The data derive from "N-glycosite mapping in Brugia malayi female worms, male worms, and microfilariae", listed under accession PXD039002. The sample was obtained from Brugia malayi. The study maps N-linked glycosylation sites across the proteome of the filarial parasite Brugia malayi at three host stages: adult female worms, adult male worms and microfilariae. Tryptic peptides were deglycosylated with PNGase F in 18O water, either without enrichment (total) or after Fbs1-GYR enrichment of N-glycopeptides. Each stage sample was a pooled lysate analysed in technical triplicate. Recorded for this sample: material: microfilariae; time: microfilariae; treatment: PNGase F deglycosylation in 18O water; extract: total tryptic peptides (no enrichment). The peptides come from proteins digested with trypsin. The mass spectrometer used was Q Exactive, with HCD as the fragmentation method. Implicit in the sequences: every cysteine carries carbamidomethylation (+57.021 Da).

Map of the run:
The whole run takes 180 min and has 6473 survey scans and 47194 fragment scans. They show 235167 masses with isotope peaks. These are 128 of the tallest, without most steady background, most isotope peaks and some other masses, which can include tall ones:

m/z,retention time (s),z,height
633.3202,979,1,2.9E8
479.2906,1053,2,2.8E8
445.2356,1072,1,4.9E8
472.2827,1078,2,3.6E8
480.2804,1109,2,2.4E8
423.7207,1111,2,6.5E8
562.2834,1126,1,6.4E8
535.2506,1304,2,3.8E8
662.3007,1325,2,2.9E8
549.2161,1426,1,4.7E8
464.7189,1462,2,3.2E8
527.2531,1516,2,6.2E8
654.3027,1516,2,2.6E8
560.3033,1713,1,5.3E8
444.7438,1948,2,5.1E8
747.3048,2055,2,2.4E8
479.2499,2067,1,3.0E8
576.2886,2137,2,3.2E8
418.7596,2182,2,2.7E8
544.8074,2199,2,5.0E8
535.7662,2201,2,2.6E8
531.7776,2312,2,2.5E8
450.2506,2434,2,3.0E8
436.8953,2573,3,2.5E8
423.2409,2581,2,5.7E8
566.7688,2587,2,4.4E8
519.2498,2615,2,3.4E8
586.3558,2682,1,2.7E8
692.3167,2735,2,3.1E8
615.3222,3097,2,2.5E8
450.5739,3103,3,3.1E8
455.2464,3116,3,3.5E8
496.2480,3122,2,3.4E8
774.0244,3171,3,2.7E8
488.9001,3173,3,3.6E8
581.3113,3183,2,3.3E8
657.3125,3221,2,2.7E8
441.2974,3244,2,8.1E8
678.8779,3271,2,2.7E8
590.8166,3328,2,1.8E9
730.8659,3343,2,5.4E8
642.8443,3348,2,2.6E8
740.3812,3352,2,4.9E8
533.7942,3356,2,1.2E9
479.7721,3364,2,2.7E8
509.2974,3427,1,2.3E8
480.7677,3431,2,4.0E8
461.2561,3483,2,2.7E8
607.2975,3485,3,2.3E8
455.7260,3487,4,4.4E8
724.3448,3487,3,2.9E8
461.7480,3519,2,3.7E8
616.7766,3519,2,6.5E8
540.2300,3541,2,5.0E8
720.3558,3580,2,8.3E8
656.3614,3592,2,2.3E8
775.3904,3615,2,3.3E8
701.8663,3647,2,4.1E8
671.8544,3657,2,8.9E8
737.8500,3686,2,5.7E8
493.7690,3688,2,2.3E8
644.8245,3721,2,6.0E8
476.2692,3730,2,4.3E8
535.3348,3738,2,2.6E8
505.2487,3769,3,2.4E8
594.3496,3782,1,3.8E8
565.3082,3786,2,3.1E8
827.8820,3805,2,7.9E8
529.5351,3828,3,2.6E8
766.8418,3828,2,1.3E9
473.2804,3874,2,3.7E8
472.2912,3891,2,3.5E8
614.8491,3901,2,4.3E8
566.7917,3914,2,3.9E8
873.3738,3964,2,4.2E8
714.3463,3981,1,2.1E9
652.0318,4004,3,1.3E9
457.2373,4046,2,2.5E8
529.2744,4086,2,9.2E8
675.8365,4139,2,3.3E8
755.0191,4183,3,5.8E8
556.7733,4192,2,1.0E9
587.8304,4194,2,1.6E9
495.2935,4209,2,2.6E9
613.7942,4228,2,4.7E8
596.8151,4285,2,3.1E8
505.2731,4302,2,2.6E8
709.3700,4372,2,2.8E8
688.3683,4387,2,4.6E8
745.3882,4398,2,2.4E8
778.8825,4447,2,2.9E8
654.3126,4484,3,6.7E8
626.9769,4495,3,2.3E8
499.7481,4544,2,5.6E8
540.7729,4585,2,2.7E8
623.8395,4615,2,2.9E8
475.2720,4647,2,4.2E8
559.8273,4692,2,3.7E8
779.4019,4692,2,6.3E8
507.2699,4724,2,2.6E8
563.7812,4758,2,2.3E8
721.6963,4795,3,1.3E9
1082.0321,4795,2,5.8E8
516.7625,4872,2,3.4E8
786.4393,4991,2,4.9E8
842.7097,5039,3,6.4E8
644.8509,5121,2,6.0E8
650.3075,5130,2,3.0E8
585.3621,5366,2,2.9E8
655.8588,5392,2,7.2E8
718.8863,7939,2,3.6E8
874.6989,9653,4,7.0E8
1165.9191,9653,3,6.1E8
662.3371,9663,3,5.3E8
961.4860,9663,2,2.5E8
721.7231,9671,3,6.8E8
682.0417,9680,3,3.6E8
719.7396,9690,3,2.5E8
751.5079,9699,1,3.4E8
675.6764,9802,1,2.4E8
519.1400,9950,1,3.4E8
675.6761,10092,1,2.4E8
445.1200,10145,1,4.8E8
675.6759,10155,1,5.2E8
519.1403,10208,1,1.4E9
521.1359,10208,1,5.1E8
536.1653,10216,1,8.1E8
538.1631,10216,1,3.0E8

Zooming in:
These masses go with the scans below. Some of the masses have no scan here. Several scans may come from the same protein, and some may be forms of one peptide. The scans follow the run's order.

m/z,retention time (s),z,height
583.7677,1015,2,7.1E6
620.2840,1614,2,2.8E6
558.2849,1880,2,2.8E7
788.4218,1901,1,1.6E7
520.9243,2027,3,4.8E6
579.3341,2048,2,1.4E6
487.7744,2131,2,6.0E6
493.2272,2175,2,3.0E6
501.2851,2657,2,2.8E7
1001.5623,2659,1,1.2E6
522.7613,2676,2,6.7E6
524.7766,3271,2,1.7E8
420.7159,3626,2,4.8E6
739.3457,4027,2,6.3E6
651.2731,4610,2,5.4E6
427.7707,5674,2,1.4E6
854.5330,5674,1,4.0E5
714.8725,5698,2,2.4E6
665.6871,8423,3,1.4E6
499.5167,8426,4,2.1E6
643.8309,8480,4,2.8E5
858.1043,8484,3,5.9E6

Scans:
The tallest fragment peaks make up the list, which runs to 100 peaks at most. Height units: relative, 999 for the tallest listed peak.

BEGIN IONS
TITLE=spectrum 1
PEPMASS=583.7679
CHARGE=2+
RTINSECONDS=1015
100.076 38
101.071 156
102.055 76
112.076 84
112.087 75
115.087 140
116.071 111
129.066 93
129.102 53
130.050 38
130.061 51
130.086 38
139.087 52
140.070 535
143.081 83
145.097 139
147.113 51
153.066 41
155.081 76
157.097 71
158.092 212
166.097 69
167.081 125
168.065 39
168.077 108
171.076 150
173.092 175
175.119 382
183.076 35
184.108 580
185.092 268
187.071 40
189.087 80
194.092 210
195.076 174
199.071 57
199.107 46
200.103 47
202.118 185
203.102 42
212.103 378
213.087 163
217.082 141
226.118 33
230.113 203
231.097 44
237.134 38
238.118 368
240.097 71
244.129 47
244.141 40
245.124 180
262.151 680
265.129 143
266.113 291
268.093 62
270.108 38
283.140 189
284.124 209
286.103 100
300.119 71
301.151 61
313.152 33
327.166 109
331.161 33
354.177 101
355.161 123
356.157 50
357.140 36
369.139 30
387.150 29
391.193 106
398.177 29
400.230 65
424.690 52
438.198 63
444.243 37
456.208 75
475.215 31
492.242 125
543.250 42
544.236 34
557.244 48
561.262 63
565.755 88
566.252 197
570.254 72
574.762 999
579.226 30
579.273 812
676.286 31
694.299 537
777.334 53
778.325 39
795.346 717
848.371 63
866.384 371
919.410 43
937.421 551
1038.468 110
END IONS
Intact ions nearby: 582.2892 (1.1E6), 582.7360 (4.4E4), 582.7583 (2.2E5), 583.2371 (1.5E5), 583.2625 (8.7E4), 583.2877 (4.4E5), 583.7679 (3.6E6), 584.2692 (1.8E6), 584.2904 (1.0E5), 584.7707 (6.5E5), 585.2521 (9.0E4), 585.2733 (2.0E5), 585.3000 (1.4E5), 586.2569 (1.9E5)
First choice: QTAATDSTESR (confidence 99%)
Ion assignments: 101.071: a1, 102.055: E immonium, 112.087: R-NH3 immonium, 115.087: int(AA-CO), 143.081: int(AA), 145.097: int(TA-CO), 155.081: int(TA-H2O), 158.092: y1-NH3, 171.076: int(ST-H2O), 173.092: int(TA), 175.119: y1, 189.087: int(ST), 199.071: int(TD-H2O), 202.118: a2, 203.102: int(TE-CO), 212.103: b2-H2O, 213.087: b2-NH3, 217.082: int(TD), 226.118: int(TAA-H2O), 230.113: b2, 231.097: int(TE), 244.129: int(TAA), 244.141: y2-H2O, 245.124: y2-NH3, 262.151: y2, 283.140: b3-H2O, 284.124: b3-NH3, 301.151: b3, 354.177: b4-H2O, 355.161: b4-NH3, 391.193: y3, 398.177: y7²⁺, 424.690: y8-H2O²⁺, 456.208: b5-NH3, 475.215: y4-NH3, 492.242: y4, 561.262: y5-H2O, 570.254: b6-H2O, 574.762: precursor-H2O²⁺, 579.273: y5, 676.286: y6-H2O, 694.299: y6, 777.334: y7-H2O, 778.325: y7-NH3, 795.346: y7, 848.371: y8-H2O, 866.384: y8, 919.410: y9-H2O, 937.421: y9, 1038.468: y10

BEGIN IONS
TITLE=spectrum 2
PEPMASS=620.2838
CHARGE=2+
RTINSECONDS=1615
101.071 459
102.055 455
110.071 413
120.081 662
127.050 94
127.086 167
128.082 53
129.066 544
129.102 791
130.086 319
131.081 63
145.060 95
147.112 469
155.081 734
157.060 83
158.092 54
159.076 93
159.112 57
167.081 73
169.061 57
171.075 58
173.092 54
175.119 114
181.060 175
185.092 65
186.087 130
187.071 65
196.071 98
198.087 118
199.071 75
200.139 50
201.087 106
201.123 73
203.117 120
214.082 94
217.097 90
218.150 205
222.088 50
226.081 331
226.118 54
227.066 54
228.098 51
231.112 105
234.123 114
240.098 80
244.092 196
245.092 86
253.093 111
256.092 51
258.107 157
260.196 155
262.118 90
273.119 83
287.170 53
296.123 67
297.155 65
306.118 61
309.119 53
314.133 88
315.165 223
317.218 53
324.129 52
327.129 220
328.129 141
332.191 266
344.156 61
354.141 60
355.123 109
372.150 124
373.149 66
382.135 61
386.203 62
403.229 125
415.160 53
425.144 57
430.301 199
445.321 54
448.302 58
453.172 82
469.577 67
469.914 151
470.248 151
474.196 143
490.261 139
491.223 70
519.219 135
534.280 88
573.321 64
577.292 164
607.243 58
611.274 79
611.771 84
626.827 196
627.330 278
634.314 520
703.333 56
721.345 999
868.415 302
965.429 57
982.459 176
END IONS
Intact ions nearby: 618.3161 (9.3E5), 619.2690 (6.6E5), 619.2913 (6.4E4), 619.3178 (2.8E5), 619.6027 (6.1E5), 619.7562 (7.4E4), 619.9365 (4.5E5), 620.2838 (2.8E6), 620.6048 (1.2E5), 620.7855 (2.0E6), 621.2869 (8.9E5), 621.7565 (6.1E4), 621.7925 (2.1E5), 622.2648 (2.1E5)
First choice: GAENFSGSSANAK (confidence 99%)
Ion assignments: 101.071: a2, 102.055: E immonium, 120.081: F immonium, 127.050: int(SG-H2O), 129.066: b2, 129.102: y1-H2O, 130.086: y1-NH3, 131.081: int(SA-CO), 145.060: int(SG), 147.112: y1, 158.092: int(AN-CO), 159.076: int(SA), 173.092: int(AE-CO), 186.087: int(AN), 200.139: y2-H2O, 201.087: int(AE), 201.123: y2-NH3, 218.150: y2, 226.081: int(EN-H2O), 234.123: int(NF-CO), 240.098: b3-H2O, 244.092: int(EN), 258.107: b3, 262.118: int(NF), 273.119: int(SAN), 315.165: y3-NH3, 332.191: y3, 344.156: a4, 354.141: b4-H2O, 355.123: b4-NH3, 372.150: b4, 386.203: y4-NH3, 403.229: y4, 490.261: y5, 491.223: a5, 519.219: b5, 577.292: y6, 611.274: precursor-H2O²⁺, 611.771: precursor-NH3²⁺, 634.314: y7, 703.333: y8-H2O, 721.345: y8, 868.415: y9, 965.429: y10-NH3, 982.459: y10

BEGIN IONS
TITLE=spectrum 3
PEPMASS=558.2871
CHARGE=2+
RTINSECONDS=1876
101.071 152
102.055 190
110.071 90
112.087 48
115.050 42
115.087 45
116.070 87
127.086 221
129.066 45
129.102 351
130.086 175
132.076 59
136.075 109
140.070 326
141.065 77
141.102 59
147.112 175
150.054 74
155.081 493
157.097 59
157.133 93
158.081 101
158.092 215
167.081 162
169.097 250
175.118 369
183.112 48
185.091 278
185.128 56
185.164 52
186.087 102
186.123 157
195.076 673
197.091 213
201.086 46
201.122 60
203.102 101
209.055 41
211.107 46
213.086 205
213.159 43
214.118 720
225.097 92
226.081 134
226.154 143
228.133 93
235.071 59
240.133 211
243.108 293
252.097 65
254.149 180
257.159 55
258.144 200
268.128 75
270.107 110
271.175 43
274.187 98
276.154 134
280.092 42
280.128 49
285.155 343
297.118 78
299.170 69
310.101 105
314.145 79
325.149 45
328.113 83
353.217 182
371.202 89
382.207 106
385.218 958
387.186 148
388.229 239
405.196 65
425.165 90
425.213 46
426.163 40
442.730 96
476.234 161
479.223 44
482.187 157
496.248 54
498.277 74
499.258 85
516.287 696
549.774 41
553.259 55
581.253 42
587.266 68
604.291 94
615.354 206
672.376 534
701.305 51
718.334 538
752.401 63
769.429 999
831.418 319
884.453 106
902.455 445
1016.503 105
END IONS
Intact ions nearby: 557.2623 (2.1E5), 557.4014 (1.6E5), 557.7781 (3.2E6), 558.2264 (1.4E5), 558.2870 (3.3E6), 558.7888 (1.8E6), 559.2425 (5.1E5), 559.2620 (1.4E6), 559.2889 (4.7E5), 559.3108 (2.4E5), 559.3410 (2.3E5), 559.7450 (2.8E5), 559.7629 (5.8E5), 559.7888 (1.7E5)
First choice: VNALNQAEEK (confidence 99%)
Ion assignments: 101.071: Q immonium, 102.055: E immonium, 129.102: y1-H2O, 130.086: y1-NH3, 147.112: y1, 186.123: a2, 197.091: b2-NH3, 214.118: b2, 257.159: a3, 258.144: y2-H2O, 268.128: b3-NH3, 276.154: y2, 285.155: b3, 299.170: int(NAL), 314.145: int(NQA), 387.186: y3-H2O, 405.196: y3, 442.730: y8-H2O²⁺, 476.234: y4, 549.774: precursor-NH3²⁺, 587.266: y5-NH3, 604.291: y5, 701.305: y6-NH3, 718.334: y6, 831.418: y7, 902.455: y8, 1016.503: y9

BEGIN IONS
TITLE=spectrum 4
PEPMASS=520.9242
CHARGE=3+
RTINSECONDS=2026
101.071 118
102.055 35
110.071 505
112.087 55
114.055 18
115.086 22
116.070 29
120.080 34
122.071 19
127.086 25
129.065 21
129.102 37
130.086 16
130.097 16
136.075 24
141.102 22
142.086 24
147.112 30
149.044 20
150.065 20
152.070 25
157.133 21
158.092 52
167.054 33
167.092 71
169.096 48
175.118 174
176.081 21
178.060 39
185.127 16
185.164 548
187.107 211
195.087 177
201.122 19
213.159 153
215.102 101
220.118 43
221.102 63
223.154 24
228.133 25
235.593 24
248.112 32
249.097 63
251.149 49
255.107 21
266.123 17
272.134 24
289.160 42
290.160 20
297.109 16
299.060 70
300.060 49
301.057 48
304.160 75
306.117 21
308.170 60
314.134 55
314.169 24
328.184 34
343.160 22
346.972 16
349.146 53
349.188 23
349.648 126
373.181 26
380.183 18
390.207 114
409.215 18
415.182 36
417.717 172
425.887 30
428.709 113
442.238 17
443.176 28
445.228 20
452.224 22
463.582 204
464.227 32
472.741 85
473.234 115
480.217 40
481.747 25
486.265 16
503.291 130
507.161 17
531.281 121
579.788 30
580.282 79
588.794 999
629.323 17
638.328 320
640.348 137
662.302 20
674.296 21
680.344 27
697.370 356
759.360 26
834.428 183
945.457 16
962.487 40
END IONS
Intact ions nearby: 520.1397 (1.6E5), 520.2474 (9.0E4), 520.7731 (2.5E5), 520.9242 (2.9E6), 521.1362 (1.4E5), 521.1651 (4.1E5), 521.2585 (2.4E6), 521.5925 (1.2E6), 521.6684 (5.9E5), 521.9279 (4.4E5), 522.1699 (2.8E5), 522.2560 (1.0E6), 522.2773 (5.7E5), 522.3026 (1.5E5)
First choice: unidentified

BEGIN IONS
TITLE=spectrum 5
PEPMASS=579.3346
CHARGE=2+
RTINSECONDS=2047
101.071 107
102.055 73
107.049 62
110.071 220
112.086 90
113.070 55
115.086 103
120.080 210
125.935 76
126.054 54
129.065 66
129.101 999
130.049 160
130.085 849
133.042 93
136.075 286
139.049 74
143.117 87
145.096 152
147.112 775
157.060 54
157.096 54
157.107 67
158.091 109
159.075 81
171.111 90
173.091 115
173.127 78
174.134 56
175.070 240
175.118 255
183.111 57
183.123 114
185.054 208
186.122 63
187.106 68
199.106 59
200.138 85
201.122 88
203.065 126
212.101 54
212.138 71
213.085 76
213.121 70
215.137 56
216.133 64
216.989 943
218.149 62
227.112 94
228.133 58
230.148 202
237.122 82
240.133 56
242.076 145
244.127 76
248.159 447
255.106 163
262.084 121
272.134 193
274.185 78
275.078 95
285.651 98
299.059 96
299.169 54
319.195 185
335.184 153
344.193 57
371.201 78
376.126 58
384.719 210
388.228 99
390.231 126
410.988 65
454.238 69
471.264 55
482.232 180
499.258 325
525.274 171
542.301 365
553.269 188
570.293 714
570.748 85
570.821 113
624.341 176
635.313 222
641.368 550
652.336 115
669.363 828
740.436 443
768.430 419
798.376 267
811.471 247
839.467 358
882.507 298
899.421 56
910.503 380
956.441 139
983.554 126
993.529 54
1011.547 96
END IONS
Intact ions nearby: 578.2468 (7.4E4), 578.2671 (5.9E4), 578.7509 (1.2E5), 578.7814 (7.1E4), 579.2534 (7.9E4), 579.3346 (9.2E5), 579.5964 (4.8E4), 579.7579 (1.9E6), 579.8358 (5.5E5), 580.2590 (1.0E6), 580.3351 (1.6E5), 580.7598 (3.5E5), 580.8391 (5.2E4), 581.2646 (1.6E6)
First choice: RDVQAVVAATK (confidence 99%)
Ion assignments: 101.071: Q immonium, 112.086: R-NH3 immonium, 129.101: y1-H2O, 130.085: y1-NH3, 143.117: int(AV-CO), 145.096: int(AT-CO), 147.112: y1, 171.111: int(AV), 173.091: int(AT), 200.138: int(VQ-CO), 228.133: int(VQ), 230.148: y2-H2O, 244.127: int(AAT), 248.159: y2, 255.106: b2-NH3, 272.134: b2, 285.651: b5²⁺, 299.169: int(VQA), 319.195: y3, 335.184: b6²⁺, 371.201: b3, 384.719: b7²⁺, 390.231: y4, 471.264: a4, 482.232: b4-NH3, 499.258: b4, 542.301: a5, 553.269: b5-NH3, 570.293: b5, 570.821: precursor-NH3²⁺, 641.368: a6, 652.336: b6-NH3, 669.363: b6, 740.436: a7, 768.430: b7, 811.471: a8, 839.467: b8, 882.507: a9, 910.503: b9, 983.554: y10-H2O, 1011.547: b10
Probably co-isolated: DSGTYTCNIK (2+), giving 203.065: b2, 635.313: y5, 798.376: y6, 899.421: y7, 956.441: y8

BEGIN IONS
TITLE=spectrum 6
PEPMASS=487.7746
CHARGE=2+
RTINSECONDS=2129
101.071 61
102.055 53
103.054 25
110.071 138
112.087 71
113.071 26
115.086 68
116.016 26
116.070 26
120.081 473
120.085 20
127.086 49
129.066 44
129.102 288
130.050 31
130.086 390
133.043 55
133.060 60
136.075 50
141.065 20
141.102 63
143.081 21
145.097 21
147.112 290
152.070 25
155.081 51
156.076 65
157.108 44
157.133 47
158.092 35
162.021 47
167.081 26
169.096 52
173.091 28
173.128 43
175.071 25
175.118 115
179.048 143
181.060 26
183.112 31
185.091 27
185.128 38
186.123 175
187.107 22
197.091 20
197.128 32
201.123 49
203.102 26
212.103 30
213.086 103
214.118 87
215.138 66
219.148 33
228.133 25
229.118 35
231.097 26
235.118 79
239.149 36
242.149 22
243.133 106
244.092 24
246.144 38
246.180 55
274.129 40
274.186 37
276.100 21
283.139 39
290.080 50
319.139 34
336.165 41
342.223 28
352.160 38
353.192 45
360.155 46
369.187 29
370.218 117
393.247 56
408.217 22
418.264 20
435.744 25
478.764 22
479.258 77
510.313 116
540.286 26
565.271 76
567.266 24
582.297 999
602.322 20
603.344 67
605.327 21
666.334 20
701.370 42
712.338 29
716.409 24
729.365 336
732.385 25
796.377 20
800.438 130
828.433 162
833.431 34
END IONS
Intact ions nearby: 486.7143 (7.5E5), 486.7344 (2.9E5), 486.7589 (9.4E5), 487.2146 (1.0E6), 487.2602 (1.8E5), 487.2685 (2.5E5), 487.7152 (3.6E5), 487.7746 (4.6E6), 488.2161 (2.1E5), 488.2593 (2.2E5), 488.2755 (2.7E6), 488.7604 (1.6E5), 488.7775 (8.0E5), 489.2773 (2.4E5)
First choice: NVRPDFVK (confidence 98%)
Ion assignments: 112.087: R-NH3 immonium, 120.081: F immonium, 129.102: y1-H2O, 130.086: y1-NH3, 147.112: y1, 185.091: int(PD-CO), 186.123: a2, 197.091: b2-NH3, 213.086: int(PD), 214.118: b2, 246.180: y2, 283.139: b5-NH3²⁺, 342.223: a3, 353.192: b3-NH3, 360.155: int(PDF), 369.187: int(RPD), 370.218: b3, 393.247: y3, 478.764: precursor-H2O²⁺, 479.258: precursor-NH3²⁺, 565.271: b5-NH3, 582.297: b5, 605.327: y5, 701.370: a6, 712.338: b6-NH3, 729.365: b6, 800.438: a7, 828.433: b7

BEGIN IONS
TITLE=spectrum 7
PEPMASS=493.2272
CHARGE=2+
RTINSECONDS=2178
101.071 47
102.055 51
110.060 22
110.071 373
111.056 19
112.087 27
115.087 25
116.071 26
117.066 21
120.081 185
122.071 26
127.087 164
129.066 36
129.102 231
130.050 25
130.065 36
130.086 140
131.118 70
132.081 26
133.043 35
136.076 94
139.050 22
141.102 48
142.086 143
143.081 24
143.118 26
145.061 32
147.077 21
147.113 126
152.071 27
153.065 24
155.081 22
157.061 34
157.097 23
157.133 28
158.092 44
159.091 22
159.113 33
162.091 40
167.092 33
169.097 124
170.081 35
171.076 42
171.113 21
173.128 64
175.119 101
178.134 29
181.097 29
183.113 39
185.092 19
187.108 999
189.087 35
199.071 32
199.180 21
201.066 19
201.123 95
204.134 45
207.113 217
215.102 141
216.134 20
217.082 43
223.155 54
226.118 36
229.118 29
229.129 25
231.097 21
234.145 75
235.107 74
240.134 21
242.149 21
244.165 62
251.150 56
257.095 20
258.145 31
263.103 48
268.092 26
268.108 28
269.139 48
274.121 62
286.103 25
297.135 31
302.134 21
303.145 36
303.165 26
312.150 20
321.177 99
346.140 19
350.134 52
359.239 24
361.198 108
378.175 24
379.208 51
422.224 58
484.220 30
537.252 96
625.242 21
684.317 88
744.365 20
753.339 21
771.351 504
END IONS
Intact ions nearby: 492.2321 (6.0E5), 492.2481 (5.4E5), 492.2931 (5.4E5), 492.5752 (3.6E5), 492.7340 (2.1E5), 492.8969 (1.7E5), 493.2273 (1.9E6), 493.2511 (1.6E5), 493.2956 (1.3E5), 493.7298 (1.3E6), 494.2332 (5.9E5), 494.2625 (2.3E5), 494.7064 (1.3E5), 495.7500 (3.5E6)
First choice: DVSFDTSSK (confidence 99%)
Ion assignments: 120.081: F immonium, 129.102: y1-H2O, 130.086: y1-NH3, 147.113: y1, 187.108: a2, 215.102: b2, 216.134: y2-H2O, 234.145: y2, 302.134: b3, 303.165: y3-H2O, 321.177: y3, 350.134: int(SFD), 422.224: y4, 484.220: precursor-H2O²⁺, 537.252: y5, 684.317: y6, 753.339: y7-H2O, 771.351: y7

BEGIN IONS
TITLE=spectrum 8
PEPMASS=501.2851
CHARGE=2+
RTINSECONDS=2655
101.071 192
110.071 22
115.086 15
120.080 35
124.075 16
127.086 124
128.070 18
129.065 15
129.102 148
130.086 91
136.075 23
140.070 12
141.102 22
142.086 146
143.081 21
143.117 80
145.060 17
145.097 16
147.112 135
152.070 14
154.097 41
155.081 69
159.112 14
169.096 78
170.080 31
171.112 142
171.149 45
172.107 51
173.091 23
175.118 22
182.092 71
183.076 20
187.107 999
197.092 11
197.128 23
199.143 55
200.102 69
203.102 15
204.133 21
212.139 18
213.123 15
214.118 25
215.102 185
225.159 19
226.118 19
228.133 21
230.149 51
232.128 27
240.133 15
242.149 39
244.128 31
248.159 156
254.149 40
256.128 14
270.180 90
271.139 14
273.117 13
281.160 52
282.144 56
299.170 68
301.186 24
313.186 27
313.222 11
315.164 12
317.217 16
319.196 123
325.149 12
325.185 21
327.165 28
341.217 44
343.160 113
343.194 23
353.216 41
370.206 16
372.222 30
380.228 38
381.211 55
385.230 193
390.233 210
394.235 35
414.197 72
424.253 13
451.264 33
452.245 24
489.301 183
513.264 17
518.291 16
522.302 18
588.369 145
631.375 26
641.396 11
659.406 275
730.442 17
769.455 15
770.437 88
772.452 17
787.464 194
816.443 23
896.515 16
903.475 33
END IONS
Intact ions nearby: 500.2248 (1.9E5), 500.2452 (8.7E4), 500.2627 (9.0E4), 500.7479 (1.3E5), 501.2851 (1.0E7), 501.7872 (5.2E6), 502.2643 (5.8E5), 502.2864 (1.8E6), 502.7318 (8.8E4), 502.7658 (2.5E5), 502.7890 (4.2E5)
Relative to scan 5, the neutral mass is about 156.10 Da lighter. Shared peaks include scan 5's y1, y2, y3 and y4. Moved by the same mass: scan 5's b3 to 215.102 (b2 here), b4 to 343.160 (b3 here), b5 to 414.197 (b4 here), b6 to 513.264 (b5 here).
First choice: DVQAVVAATK (confidence 99%)
Ion assignments: 101.071: Q immonium, 115.086: int(AA-CO), 129.102: y1-H2O, 130.086: y1-NH3, 143.081: int(AA), 143.117: int(AV-CO), 145.097: int(AT-CO), 147.112: y1, 155.081: int(AT-H2O), 171.112: int(AV), 171.149: int(VV-CO), 172.107: int(QA-CO), 173.091: int(AT), 187.107: a2, 197.092: b2-H2O, 199.143: int(VV), 200.102: int(QA), 215.102: b2, 226.118: int(AAT-H2O), 228.133: int(VQ), 230.149: y2-H2O, 242.149: int(VAA), 244.128: int(AAT), 248.159: y2, 270.180: int(AVV), 299.170: int(VQA), 301.186: y3-H2O, 315.164: a3, 319.196: y3, 325.149: b3-H2O, 341.217: int(AVVA), 343.160: b3, 343.194: int(VAAT), 372.222: y4-H2O, 385.230: y8-H2O²⁺, 390.233: y4, 394.235: y8²⁺, 414.197: b4, 489.301: y5, 513.264: b5, 588.369: y6, 641.396: y7-H2O, 659.406: y7, 769.455: y8-H2O, 770.437: y8-NH3, 787.464: y8

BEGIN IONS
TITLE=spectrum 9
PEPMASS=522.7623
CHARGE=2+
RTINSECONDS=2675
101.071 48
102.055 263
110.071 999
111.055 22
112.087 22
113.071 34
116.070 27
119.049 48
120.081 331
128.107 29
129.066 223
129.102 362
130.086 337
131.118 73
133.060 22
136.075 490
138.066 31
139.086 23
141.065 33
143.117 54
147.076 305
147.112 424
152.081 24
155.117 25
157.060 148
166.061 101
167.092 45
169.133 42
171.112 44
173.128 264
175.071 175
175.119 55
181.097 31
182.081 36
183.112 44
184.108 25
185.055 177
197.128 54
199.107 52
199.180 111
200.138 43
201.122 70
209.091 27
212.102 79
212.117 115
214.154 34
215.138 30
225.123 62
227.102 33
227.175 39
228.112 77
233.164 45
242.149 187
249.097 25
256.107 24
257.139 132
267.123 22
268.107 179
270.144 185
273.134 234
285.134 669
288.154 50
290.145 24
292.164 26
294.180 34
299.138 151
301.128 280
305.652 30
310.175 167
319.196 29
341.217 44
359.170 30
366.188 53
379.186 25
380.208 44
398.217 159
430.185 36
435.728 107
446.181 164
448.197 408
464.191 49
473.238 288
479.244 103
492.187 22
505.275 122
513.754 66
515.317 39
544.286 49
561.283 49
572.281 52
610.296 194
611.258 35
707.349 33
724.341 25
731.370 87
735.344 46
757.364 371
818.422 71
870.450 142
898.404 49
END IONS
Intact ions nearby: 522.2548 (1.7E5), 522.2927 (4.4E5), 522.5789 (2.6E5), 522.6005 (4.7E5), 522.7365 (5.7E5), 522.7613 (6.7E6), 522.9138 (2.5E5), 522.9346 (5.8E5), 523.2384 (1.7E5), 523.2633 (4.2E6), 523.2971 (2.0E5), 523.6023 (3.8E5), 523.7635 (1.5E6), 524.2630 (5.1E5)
First choice: not identified

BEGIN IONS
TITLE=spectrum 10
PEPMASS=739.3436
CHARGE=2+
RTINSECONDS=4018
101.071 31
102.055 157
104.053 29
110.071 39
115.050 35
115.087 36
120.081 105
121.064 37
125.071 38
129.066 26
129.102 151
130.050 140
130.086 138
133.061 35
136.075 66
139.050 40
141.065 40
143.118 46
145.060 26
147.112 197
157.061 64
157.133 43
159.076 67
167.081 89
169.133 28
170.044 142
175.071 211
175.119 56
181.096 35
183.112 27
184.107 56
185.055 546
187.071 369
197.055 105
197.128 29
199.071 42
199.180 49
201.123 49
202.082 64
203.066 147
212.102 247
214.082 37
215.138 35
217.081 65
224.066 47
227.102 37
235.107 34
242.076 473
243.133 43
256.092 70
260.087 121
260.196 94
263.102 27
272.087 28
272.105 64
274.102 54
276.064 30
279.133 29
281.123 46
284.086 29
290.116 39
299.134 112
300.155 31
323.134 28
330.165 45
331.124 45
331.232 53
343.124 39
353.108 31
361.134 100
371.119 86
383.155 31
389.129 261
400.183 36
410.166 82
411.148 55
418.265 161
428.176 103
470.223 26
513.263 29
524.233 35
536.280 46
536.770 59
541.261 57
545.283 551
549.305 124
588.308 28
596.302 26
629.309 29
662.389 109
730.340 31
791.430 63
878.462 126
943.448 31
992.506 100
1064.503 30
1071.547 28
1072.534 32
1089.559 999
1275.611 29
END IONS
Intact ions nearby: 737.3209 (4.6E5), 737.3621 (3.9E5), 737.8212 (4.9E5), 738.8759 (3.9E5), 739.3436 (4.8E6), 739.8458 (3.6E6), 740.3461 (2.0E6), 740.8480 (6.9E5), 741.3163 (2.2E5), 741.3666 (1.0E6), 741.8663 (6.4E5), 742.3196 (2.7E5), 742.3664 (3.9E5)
First choice: DSGEPNSELMSAIK (confidence 99%)
Ion assignments: 102.055: E immonium, 104.053: M immonium, 129.102: y1-H2O, 130.086: y1-NH3, 141.065: int(SA-H2O), 145.060: int(SG), 147.112: y1, 159.076: int(SA), 175.071: a2, 184.107: int(PN-CO), 185.055: b2-H2O, 187.071: int(GE), 199.071: int(SE-H2O), 202.082: int(NS), 203.066: b2, 212.102: int(PN), 215.138: int(EL-CO), 217.081: int(SE), 227.102: int(EP), 242.076: b3-H2O, 243.133: int(EL), 256.092: int(SGE-H2O), 260.087: b3, 260.196: y2, 272.105: int(MSA-H2O), 274.102: int(SGE), 281.123: int(PNS-H2O), 290.116: int(MSA), 299.134: int(PNS), 330.165: int(SEL), 331.124: int(NSE), 331.232: y3, 361.134: a4, 371.119: b4-H2O, 389.129: b4, 418.265: y4, 428.176: int(EPNS), 536.280: y10-H2O²⁺, 536.770: y10-NH3²⁺, 541.261: int(PNSEL), 545.283: y10²⁺, 549.305: y5, 629.309: y12-H2O²⁺, 662.389: y6, 730.340: precursor-H2O²⁺, 791.430: y7, 878.462: y8, 992.506: y9, 1071.547: y10-H2O, 1072.534: y10-NH3, 1089.559: y10, 1275.611: y12

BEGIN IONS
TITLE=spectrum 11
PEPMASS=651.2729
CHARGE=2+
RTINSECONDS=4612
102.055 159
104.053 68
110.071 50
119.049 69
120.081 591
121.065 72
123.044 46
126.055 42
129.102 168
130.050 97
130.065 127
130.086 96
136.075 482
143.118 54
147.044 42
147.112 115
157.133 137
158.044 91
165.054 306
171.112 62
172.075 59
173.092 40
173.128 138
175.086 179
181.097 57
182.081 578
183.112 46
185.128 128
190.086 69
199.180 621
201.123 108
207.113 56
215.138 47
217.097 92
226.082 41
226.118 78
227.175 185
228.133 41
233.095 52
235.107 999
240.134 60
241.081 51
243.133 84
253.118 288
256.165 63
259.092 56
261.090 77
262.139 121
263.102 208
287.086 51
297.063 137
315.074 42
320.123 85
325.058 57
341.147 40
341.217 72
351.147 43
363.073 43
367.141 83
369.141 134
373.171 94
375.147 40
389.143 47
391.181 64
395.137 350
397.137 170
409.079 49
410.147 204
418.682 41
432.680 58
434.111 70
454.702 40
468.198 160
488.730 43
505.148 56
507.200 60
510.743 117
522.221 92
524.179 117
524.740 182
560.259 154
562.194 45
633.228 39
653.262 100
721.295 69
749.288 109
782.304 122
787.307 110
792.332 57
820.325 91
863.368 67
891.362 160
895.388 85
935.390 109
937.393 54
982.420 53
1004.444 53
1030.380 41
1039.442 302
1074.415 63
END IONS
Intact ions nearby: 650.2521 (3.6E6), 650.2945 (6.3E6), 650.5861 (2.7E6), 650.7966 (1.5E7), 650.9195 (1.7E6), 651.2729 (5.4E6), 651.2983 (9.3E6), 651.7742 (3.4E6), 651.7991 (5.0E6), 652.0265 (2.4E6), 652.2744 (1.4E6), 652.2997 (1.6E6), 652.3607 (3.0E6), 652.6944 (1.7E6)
First choice: DFGSLEMMEDK (confidence 99%)
Ion assignments: 102.055: E immonium, 104.053: M immonium, 120.081: F immonium, 129.102: y1-H2O, 130.086: y1-NH3, 147.112: y1, 235.107: a2, 262.139: y2, 263.102: b2, 320.123: b3, 373.171: y3-H2O, 389.143: b4-H2O, 391.181: y3, 522.221: y4, 653.262: y5, 782.304: y6, 895.388: y7, 982.420: y8, 1039.442: y9

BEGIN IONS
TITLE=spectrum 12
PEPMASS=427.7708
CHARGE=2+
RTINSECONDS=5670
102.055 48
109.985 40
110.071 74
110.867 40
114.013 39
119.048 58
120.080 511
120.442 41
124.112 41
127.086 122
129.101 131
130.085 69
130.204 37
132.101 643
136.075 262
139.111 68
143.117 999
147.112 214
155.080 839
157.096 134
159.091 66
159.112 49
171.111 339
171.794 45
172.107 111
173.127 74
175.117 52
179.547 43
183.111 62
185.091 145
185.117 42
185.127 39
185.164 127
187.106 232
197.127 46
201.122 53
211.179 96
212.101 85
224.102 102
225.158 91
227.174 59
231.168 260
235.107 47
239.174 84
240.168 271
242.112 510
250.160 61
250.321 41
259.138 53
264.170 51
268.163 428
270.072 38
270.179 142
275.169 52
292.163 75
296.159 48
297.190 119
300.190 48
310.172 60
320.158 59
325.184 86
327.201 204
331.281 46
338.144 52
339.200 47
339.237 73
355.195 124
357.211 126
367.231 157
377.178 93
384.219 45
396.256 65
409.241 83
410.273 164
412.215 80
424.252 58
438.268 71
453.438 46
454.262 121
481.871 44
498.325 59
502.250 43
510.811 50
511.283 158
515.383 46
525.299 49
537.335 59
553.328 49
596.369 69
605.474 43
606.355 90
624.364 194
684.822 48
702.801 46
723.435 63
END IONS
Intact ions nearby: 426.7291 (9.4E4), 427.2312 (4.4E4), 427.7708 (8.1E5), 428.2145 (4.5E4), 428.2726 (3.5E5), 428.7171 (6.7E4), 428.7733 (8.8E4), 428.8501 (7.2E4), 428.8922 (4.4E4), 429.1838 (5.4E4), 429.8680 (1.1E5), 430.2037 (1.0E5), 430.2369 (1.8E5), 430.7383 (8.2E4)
First choice: GLVSPGIVL (confidence 99%)
Ion assignments: 132.101: y1, 143.117: a2, 171.111: b2, 224.102: int(SPG-H2O), 231.168: y2, 242.112: int(SPG), 268.163: int(PGI), 270.179: b3, 300.190: int(LVS), 339.200: b4-H2O, 355.195: int(SPGI), 357.211: b4, 367.231: int(PGIV), 454.262: b5, 498.325: y5, 511.283: b6, 596.369: a7, 606.355: b7-H2O, 624.364: b7, 723.435: b8

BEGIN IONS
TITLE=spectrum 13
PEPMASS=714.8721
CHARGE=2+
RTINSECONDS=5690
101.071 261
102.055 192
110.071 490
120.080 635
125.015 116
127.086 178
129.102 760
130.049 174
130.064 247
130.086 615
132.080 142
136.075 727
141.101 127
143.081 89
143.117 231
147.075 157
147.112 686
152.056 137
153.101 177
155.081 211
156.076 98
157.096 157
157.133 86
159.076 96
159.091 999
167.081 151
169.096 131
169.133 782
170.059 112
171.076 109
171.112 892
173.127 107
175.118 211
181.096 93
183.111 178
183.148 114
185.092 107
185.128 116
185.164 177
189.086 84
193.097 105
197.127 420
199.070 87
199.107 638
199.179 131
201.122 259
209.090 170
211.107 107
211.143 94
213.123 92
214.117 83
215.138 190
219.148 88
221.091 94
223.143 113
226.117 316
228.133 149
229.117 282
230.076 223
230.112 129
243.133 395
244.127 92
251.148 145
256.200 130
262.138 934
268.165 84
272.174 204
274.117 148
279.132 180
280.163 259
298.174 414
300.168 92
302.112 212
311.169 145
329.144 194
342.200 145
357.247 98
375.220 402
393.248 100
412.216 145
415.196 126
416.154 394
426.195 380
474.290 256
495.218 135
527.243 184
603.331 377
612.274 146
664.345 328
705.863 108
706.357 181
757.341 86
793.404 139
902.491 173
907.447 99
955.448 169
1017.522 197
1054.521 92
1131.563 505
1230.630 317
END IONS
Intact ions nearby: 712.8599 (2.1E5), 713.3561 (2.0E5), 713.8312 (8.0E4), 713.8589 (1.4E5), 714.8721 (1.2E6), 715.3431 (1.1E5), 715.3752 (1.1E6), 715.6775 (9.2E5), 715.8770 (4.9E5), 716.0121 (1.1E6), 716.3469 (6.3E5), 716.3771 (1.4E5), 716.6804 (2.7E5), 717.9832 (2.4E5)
First choice: TPVNDWIEVIDK (confidence 99%)
Ion assignments: 102.055: E immonium, 129.102: y1-H2O, 130.086: y1-NH3, 147.112: y1, 159.091: W immonium, 171.112: a2, 181.096: b2-H2O, 199.107: b2, 244.127: y2-H2O, 262.138: y2, 280.163: b3-H2O, 298.174: b3, 311.169: int(PVN), 329.144: int(VND), 342.200: int(IEV), 375.220: y3, 412.216: b4, 415.196: int(DWI), 416.154: int(NDW), 426.195: int(PVND), 474.290: y4, 527.243: b5, 603.331: y5, 612.274: int(PVNDW), 664.345: y11²⁺, 705.863: precursor-H2O²⁺, 706.357: precursor-NH3²⁺, 902.491: y7, 955.448: b8, 1017.522: y8, 1054.521: b9, 1131.563: y9, 1230.630: y10

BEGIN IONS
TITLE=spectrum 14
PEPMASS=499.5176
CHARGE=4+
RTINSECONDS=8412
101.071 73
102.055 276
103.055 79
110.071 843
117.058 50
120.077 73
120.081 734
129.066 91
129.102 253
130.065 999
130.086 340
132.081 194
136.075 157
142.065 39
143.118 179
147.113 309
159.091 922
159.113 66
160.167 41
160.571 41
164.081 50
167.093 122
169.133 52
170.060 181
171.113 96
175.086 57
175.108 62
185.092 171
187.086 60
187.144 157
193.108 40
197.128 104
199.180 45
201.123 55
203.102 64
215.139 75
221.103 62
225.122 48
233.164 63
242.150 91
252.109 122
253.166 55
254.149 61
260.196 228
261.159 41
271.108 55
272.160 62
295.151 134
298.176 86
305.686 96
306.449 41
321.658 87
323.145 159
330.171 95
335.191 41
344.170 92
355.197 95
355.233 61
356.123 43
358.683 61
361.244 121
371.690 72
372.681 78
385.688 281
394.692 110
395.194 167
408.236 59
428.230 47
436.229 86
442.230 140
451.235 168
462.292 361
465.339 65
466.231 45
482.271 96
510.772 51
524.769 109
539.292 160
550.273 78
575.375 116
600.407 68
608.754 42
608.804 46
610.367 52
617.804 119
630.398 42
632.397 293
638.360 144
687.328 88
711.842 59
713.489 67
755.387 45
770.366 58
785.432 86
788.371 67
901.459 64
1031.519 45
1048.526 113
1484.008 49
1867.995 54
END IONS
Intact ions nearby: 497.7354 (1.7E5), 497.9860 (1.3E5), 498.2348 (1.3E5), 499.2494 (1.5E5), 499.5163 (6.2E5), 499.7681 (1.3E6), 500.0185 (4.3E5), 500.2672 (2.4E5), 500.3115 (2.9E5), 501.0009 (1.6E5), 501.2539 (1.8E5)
First choice: AGGHINHTLFWEGLTTIK (confidence 99%)
Ion assignments: 101.071: a2, 102.055: E immonium, 110.071: H immonium, 120.081: F immonium, 129.066: b2, 129.102: y1-H2O, 130.086: y1-NH3, 143.118: int(GL-CO), 147.113: y1, 159.091: W immonium, 171.113: int(GL), 175.108: int(TT-CO), 185.092: int(TT-H2O), 187.144: int(TL-CO), 197.128: int(TL-H2O), 203.102: int(TT), 215.139: int(TL), 233.164: int(LF-CO), 252.109: int(NH), 254.149: int(GLT-H2O), 260.196: y2, 261.159: int(LF), 272.160: int(GLT), 295.151: a4, 323.145: b4, 344.170: b7²⁺, 361.244: y3, 385.688: b8-H2O²⁺, 394.692: b8²⁺, 408.236: a5, 436.229: b5, 442.230: b9-H2O²⁺, 451.235: b9²⁺, 462.292: y4, 524.769: b10²⁺, 550.273: b6, 575.375: y5, 608.804: b11-H2O²⁺, 617.804: b11²⁺, 632.397: y6, 687.328: b7, 770.366: b8-H2O, 788.371: b8, 901.459: b9, 1048.526: b10

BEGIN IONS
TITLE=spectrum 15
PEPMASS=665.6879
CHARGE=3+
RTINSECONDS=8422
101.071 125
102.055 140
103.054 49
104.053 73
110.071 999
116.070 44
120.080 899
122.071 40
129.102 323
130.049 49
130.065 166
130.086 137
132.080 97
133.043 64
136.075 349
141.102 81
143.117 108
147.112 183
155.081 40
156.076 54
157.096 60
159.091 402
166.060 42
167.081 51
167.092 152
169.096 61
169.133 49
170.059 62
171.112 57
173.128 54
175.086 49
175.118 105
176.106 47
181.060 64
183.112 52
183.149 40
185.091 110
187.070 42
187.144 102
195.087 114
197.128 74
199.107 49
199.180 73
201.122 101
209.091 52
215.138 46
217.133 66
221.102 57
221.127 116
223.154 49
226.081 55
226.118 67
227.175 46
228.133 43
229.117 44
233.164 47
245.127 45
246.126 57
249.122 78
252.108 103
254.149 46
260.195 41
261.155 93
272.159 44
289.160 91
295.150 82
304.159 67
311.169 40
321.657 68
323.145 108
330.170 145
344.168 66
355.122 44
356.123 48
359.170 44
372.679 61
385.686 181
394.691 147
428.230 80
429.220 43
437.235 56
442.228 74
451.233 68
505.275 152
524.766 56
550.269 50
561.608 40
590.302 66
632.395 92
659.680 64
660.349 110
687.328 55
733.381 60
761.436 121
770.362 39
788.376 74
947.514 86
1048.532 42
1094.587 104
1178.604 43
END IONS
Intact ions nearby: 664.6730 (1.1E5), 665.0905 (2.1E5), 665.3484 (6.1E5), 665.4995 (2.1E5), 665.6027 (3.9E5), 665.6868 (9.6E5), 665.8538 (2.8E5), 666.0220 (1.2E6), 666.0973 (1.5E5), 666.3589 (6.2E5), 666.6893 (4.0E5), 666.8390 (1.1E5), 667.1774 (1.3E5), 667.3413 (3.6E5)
The same neutral mass as scan 14, at another charge and at about the same time. The peaks in common include that scan's b8, b8²⁺, b9²⁺, b10, b10²⁺, y1, y2 and y6.
First choice: AGGHINHTLFWEGLTTIK (confidence 99%)
Ion assignments: 101.071: a2, 102.055: E immonium, 110.071: H immonium, 120.080: F immonium, 129.102: y1-H2O, 130.086: y1-NH3, 143.117: int(GL-CO), 147.112: y1, 159.091: W immonium, 167.092: int(GH-CO), 171.112: int(GL), 187.070: int(EG), 187.144: int(TL-CO), 195.087: int(GH), 197.128: int(TL-H2O), 215.138: int(TL), 228.133: int(IN), 252.108: int(NH), 254.149: int(GLT-H2O), 260.195: y2, 272.159: int(GLT), 295.150: a4, 323.145: b4, 344.168: b7²⁺, 385.686: b8-H2O²⁺, 394.691: b8²⁺, 442.228: b9-H2O²⁺, 451.233: b9²⁺, 524.766: b10²⁺, 550.269: b6, 632.395: y6, 659.680: precursor-H2O³⁺, 687.328: b7, 761.436: y7, 770.362: b8-H2O, 788.376: b8, 947.514: y8, 1048.532: b10, 1094.587: y9

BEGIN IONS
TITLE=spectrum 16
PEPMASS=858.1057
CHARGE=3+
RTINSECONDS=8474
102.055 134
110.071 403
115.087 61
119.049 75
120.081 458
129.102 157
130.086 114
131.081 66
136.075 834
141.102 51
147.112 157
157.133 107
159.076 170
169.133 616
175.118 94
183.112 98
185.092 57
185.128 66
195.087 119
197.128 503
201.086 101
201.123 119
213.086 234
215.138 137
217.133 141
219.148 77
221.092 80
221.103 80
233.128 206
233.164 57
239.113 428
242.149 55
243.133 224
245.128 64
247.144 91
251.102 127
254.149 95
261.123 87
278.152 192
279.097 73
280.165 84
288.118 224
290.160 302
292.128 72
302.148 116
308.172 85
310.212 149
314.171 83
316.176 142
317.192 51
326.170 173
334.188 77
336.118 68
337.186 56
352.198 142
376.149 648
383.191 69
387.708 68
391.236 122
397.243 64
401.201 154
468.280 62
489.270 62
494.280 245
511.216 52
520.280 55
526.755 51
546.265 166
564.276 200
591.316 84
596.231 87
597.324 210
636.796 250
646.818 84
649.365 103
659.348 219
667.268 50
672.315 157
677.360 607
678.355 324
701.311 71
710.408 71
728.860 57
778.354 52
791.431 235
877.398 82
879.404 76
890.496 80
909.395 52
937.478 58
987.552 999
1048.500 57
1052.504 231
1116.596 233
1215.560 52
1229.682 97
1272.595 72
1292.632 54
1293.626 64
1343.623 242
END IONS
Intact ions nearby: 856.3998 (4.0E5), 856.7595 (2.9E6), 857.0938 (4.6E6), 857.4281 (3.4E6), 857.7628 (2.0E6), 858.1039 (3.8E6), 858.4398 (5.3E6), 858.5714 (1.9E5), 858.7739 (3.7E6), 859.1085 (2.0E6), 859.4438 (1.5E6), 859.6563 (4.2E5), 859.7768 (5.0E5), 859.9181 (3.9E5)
First choice: HTLPDLPYDYGALEPVLSAEIMK (confidence 99%)
Ion assignments: 102.055: E immonium, 110.071: H immonium, 129.102: y1-H2O, 130.086: y1-NH3, 131.081: int(SA-CO), 136.075: Y immonium, 147.112: y1, 157.133: int(AL-CO), 159.076: int(SA), 169.133: int(PV-CO), 183.112: int(LS-H2O), 185.092: int(PD-CO), 185.128: int(AL), 197.128: int(PV), 201.086: int(AE), 201.123: int(LS), 213.086: int(PD), 215.138: int(TL), 221.092: int(YG), 221.103: b2-H2O, 239.113: b2, 242.149: int(GAL), 243.133: int(LE), 251.102: int(YD-CO), 261.123: y2-NH3, 278.152: y2, 279.097: int(YD), 288.118: int(SAE), 292.128: int(YGA), 310.212: int(PVL), 314.171: int(ALE), 326.170: int(LPD), 334.188: b3-H2O, 336.118: int(DYG), 352.198: b3, 376.149: int(PYD), 387.708: b7²⁺, 391.236: y3, 397.243: int(PVLS), 401.201: int(LSAE), 468.280: int(PVLSA), 494.280: y9²⁺, 520.280: y4, 526.755: b9²⁺, 546.265: b5-H2O, 564.276: b5, 591.316: y5, 596.231: int(PYDYG), 597.324: int(PVLSAE), 636.796: b11²⁺, 649.365: a6, 659.348: b6-H2O, 667.268: int(PYDYGA), 672.315: b12²⁺, 677.360: b6, 701.311: int(PDLPYD), 728.860: b13²⁺, 791.431: y7, 890.496: y8, 937.478: b8, 987.552: y9, 1052.504: b9, 1116.596: y10, 1215.560: b10, 1229.682: y11, 1272.595: b11, 1343.623: b12

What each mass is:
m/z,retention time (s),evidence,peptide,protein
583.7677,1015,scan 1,QTAATDSTESR,Bma-ztf-4
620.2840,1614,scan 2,GAENFSGSSANAK,Bma-ztf-4
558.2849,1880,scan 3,VNALNQAEEK,Superoxide dismutase (A0A0K0IYY8)
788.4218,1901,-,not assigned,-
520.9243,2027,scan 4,not assigned,-
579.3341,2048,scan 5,RDVQAVVAATK,Superoxide dismutase (A0A0K0IYY8)
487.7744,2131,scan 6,NVRPDFVK,Superoxide dismutase (A0A0K0IYY8)
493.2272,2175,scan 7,DVSFDTSSK,Bma-ztf-4
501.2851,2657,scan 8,DVQAVVAATK,Superoxide dismutase (A0A0K0IYY8)
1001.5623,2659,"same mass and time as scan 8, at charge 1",DVQAVVAATK,Superoxide dismutase (A0A0K0IYY8)
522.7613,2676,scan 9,not assigned,-
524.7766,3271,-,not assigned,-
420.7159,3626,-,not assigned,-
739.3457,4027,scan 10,DSGEPNSELMSAIK,Superoxide dismutase (A0A0K0IYY8)
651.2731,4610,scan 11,DFGSLEMMEDK,Superoxide dismutase (A0A0K0IYY8)
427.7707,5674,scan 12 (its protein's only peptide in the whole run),GLVSPGIVL,Bma-arx-5 (rests on one peptide)
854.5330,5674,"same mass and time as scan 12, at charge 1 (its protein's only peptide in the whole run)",GLVSPGIVL,Bma-arx-5 (rests on one peptide)
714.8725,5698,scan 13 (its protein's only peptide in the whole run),TPVNDWIEVIDK,"Bm5834, isoform c (A0A1P6C5V9) (rests on one peptide)"
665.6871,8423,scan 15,AGGHINHTLFWEGLTTIK,Superoxide dismutase (A0A0K0IYY8)
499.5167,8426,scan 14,AGGHINHTLFWEGLTTIK,Superoxide dismutase (A0A0K0IYY8)
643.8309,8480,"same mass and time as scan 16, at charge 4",HTLPDLPYDYGALEPVLSAEIMK,Superoxide dismutase (A0A0K0IYY8)
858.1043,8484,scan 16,HTLPDLPYDYGALEPVLSAEIMK,Superoxide dismutase (A0A0K0IYY8)

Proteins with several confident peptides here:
- Scans 1, 2 and 7: 3 peptides of Hnrpc-prov protein, putative (Bma-ztf-4, A0A4E9FRR7). These scans cover residues 50-58, 156-168 and 187-197 of its 280 residues.
- Scans 3, 5, 6, 8, 10, 11, 14, 15 and 16: 8 peptides of Superoxide dismutase (Bm13778, A0A0K0IYY8). These scans cover residues 26-48, 59-68, 76-86, 92-123, 125-135 and 196-203 of its 223 residues.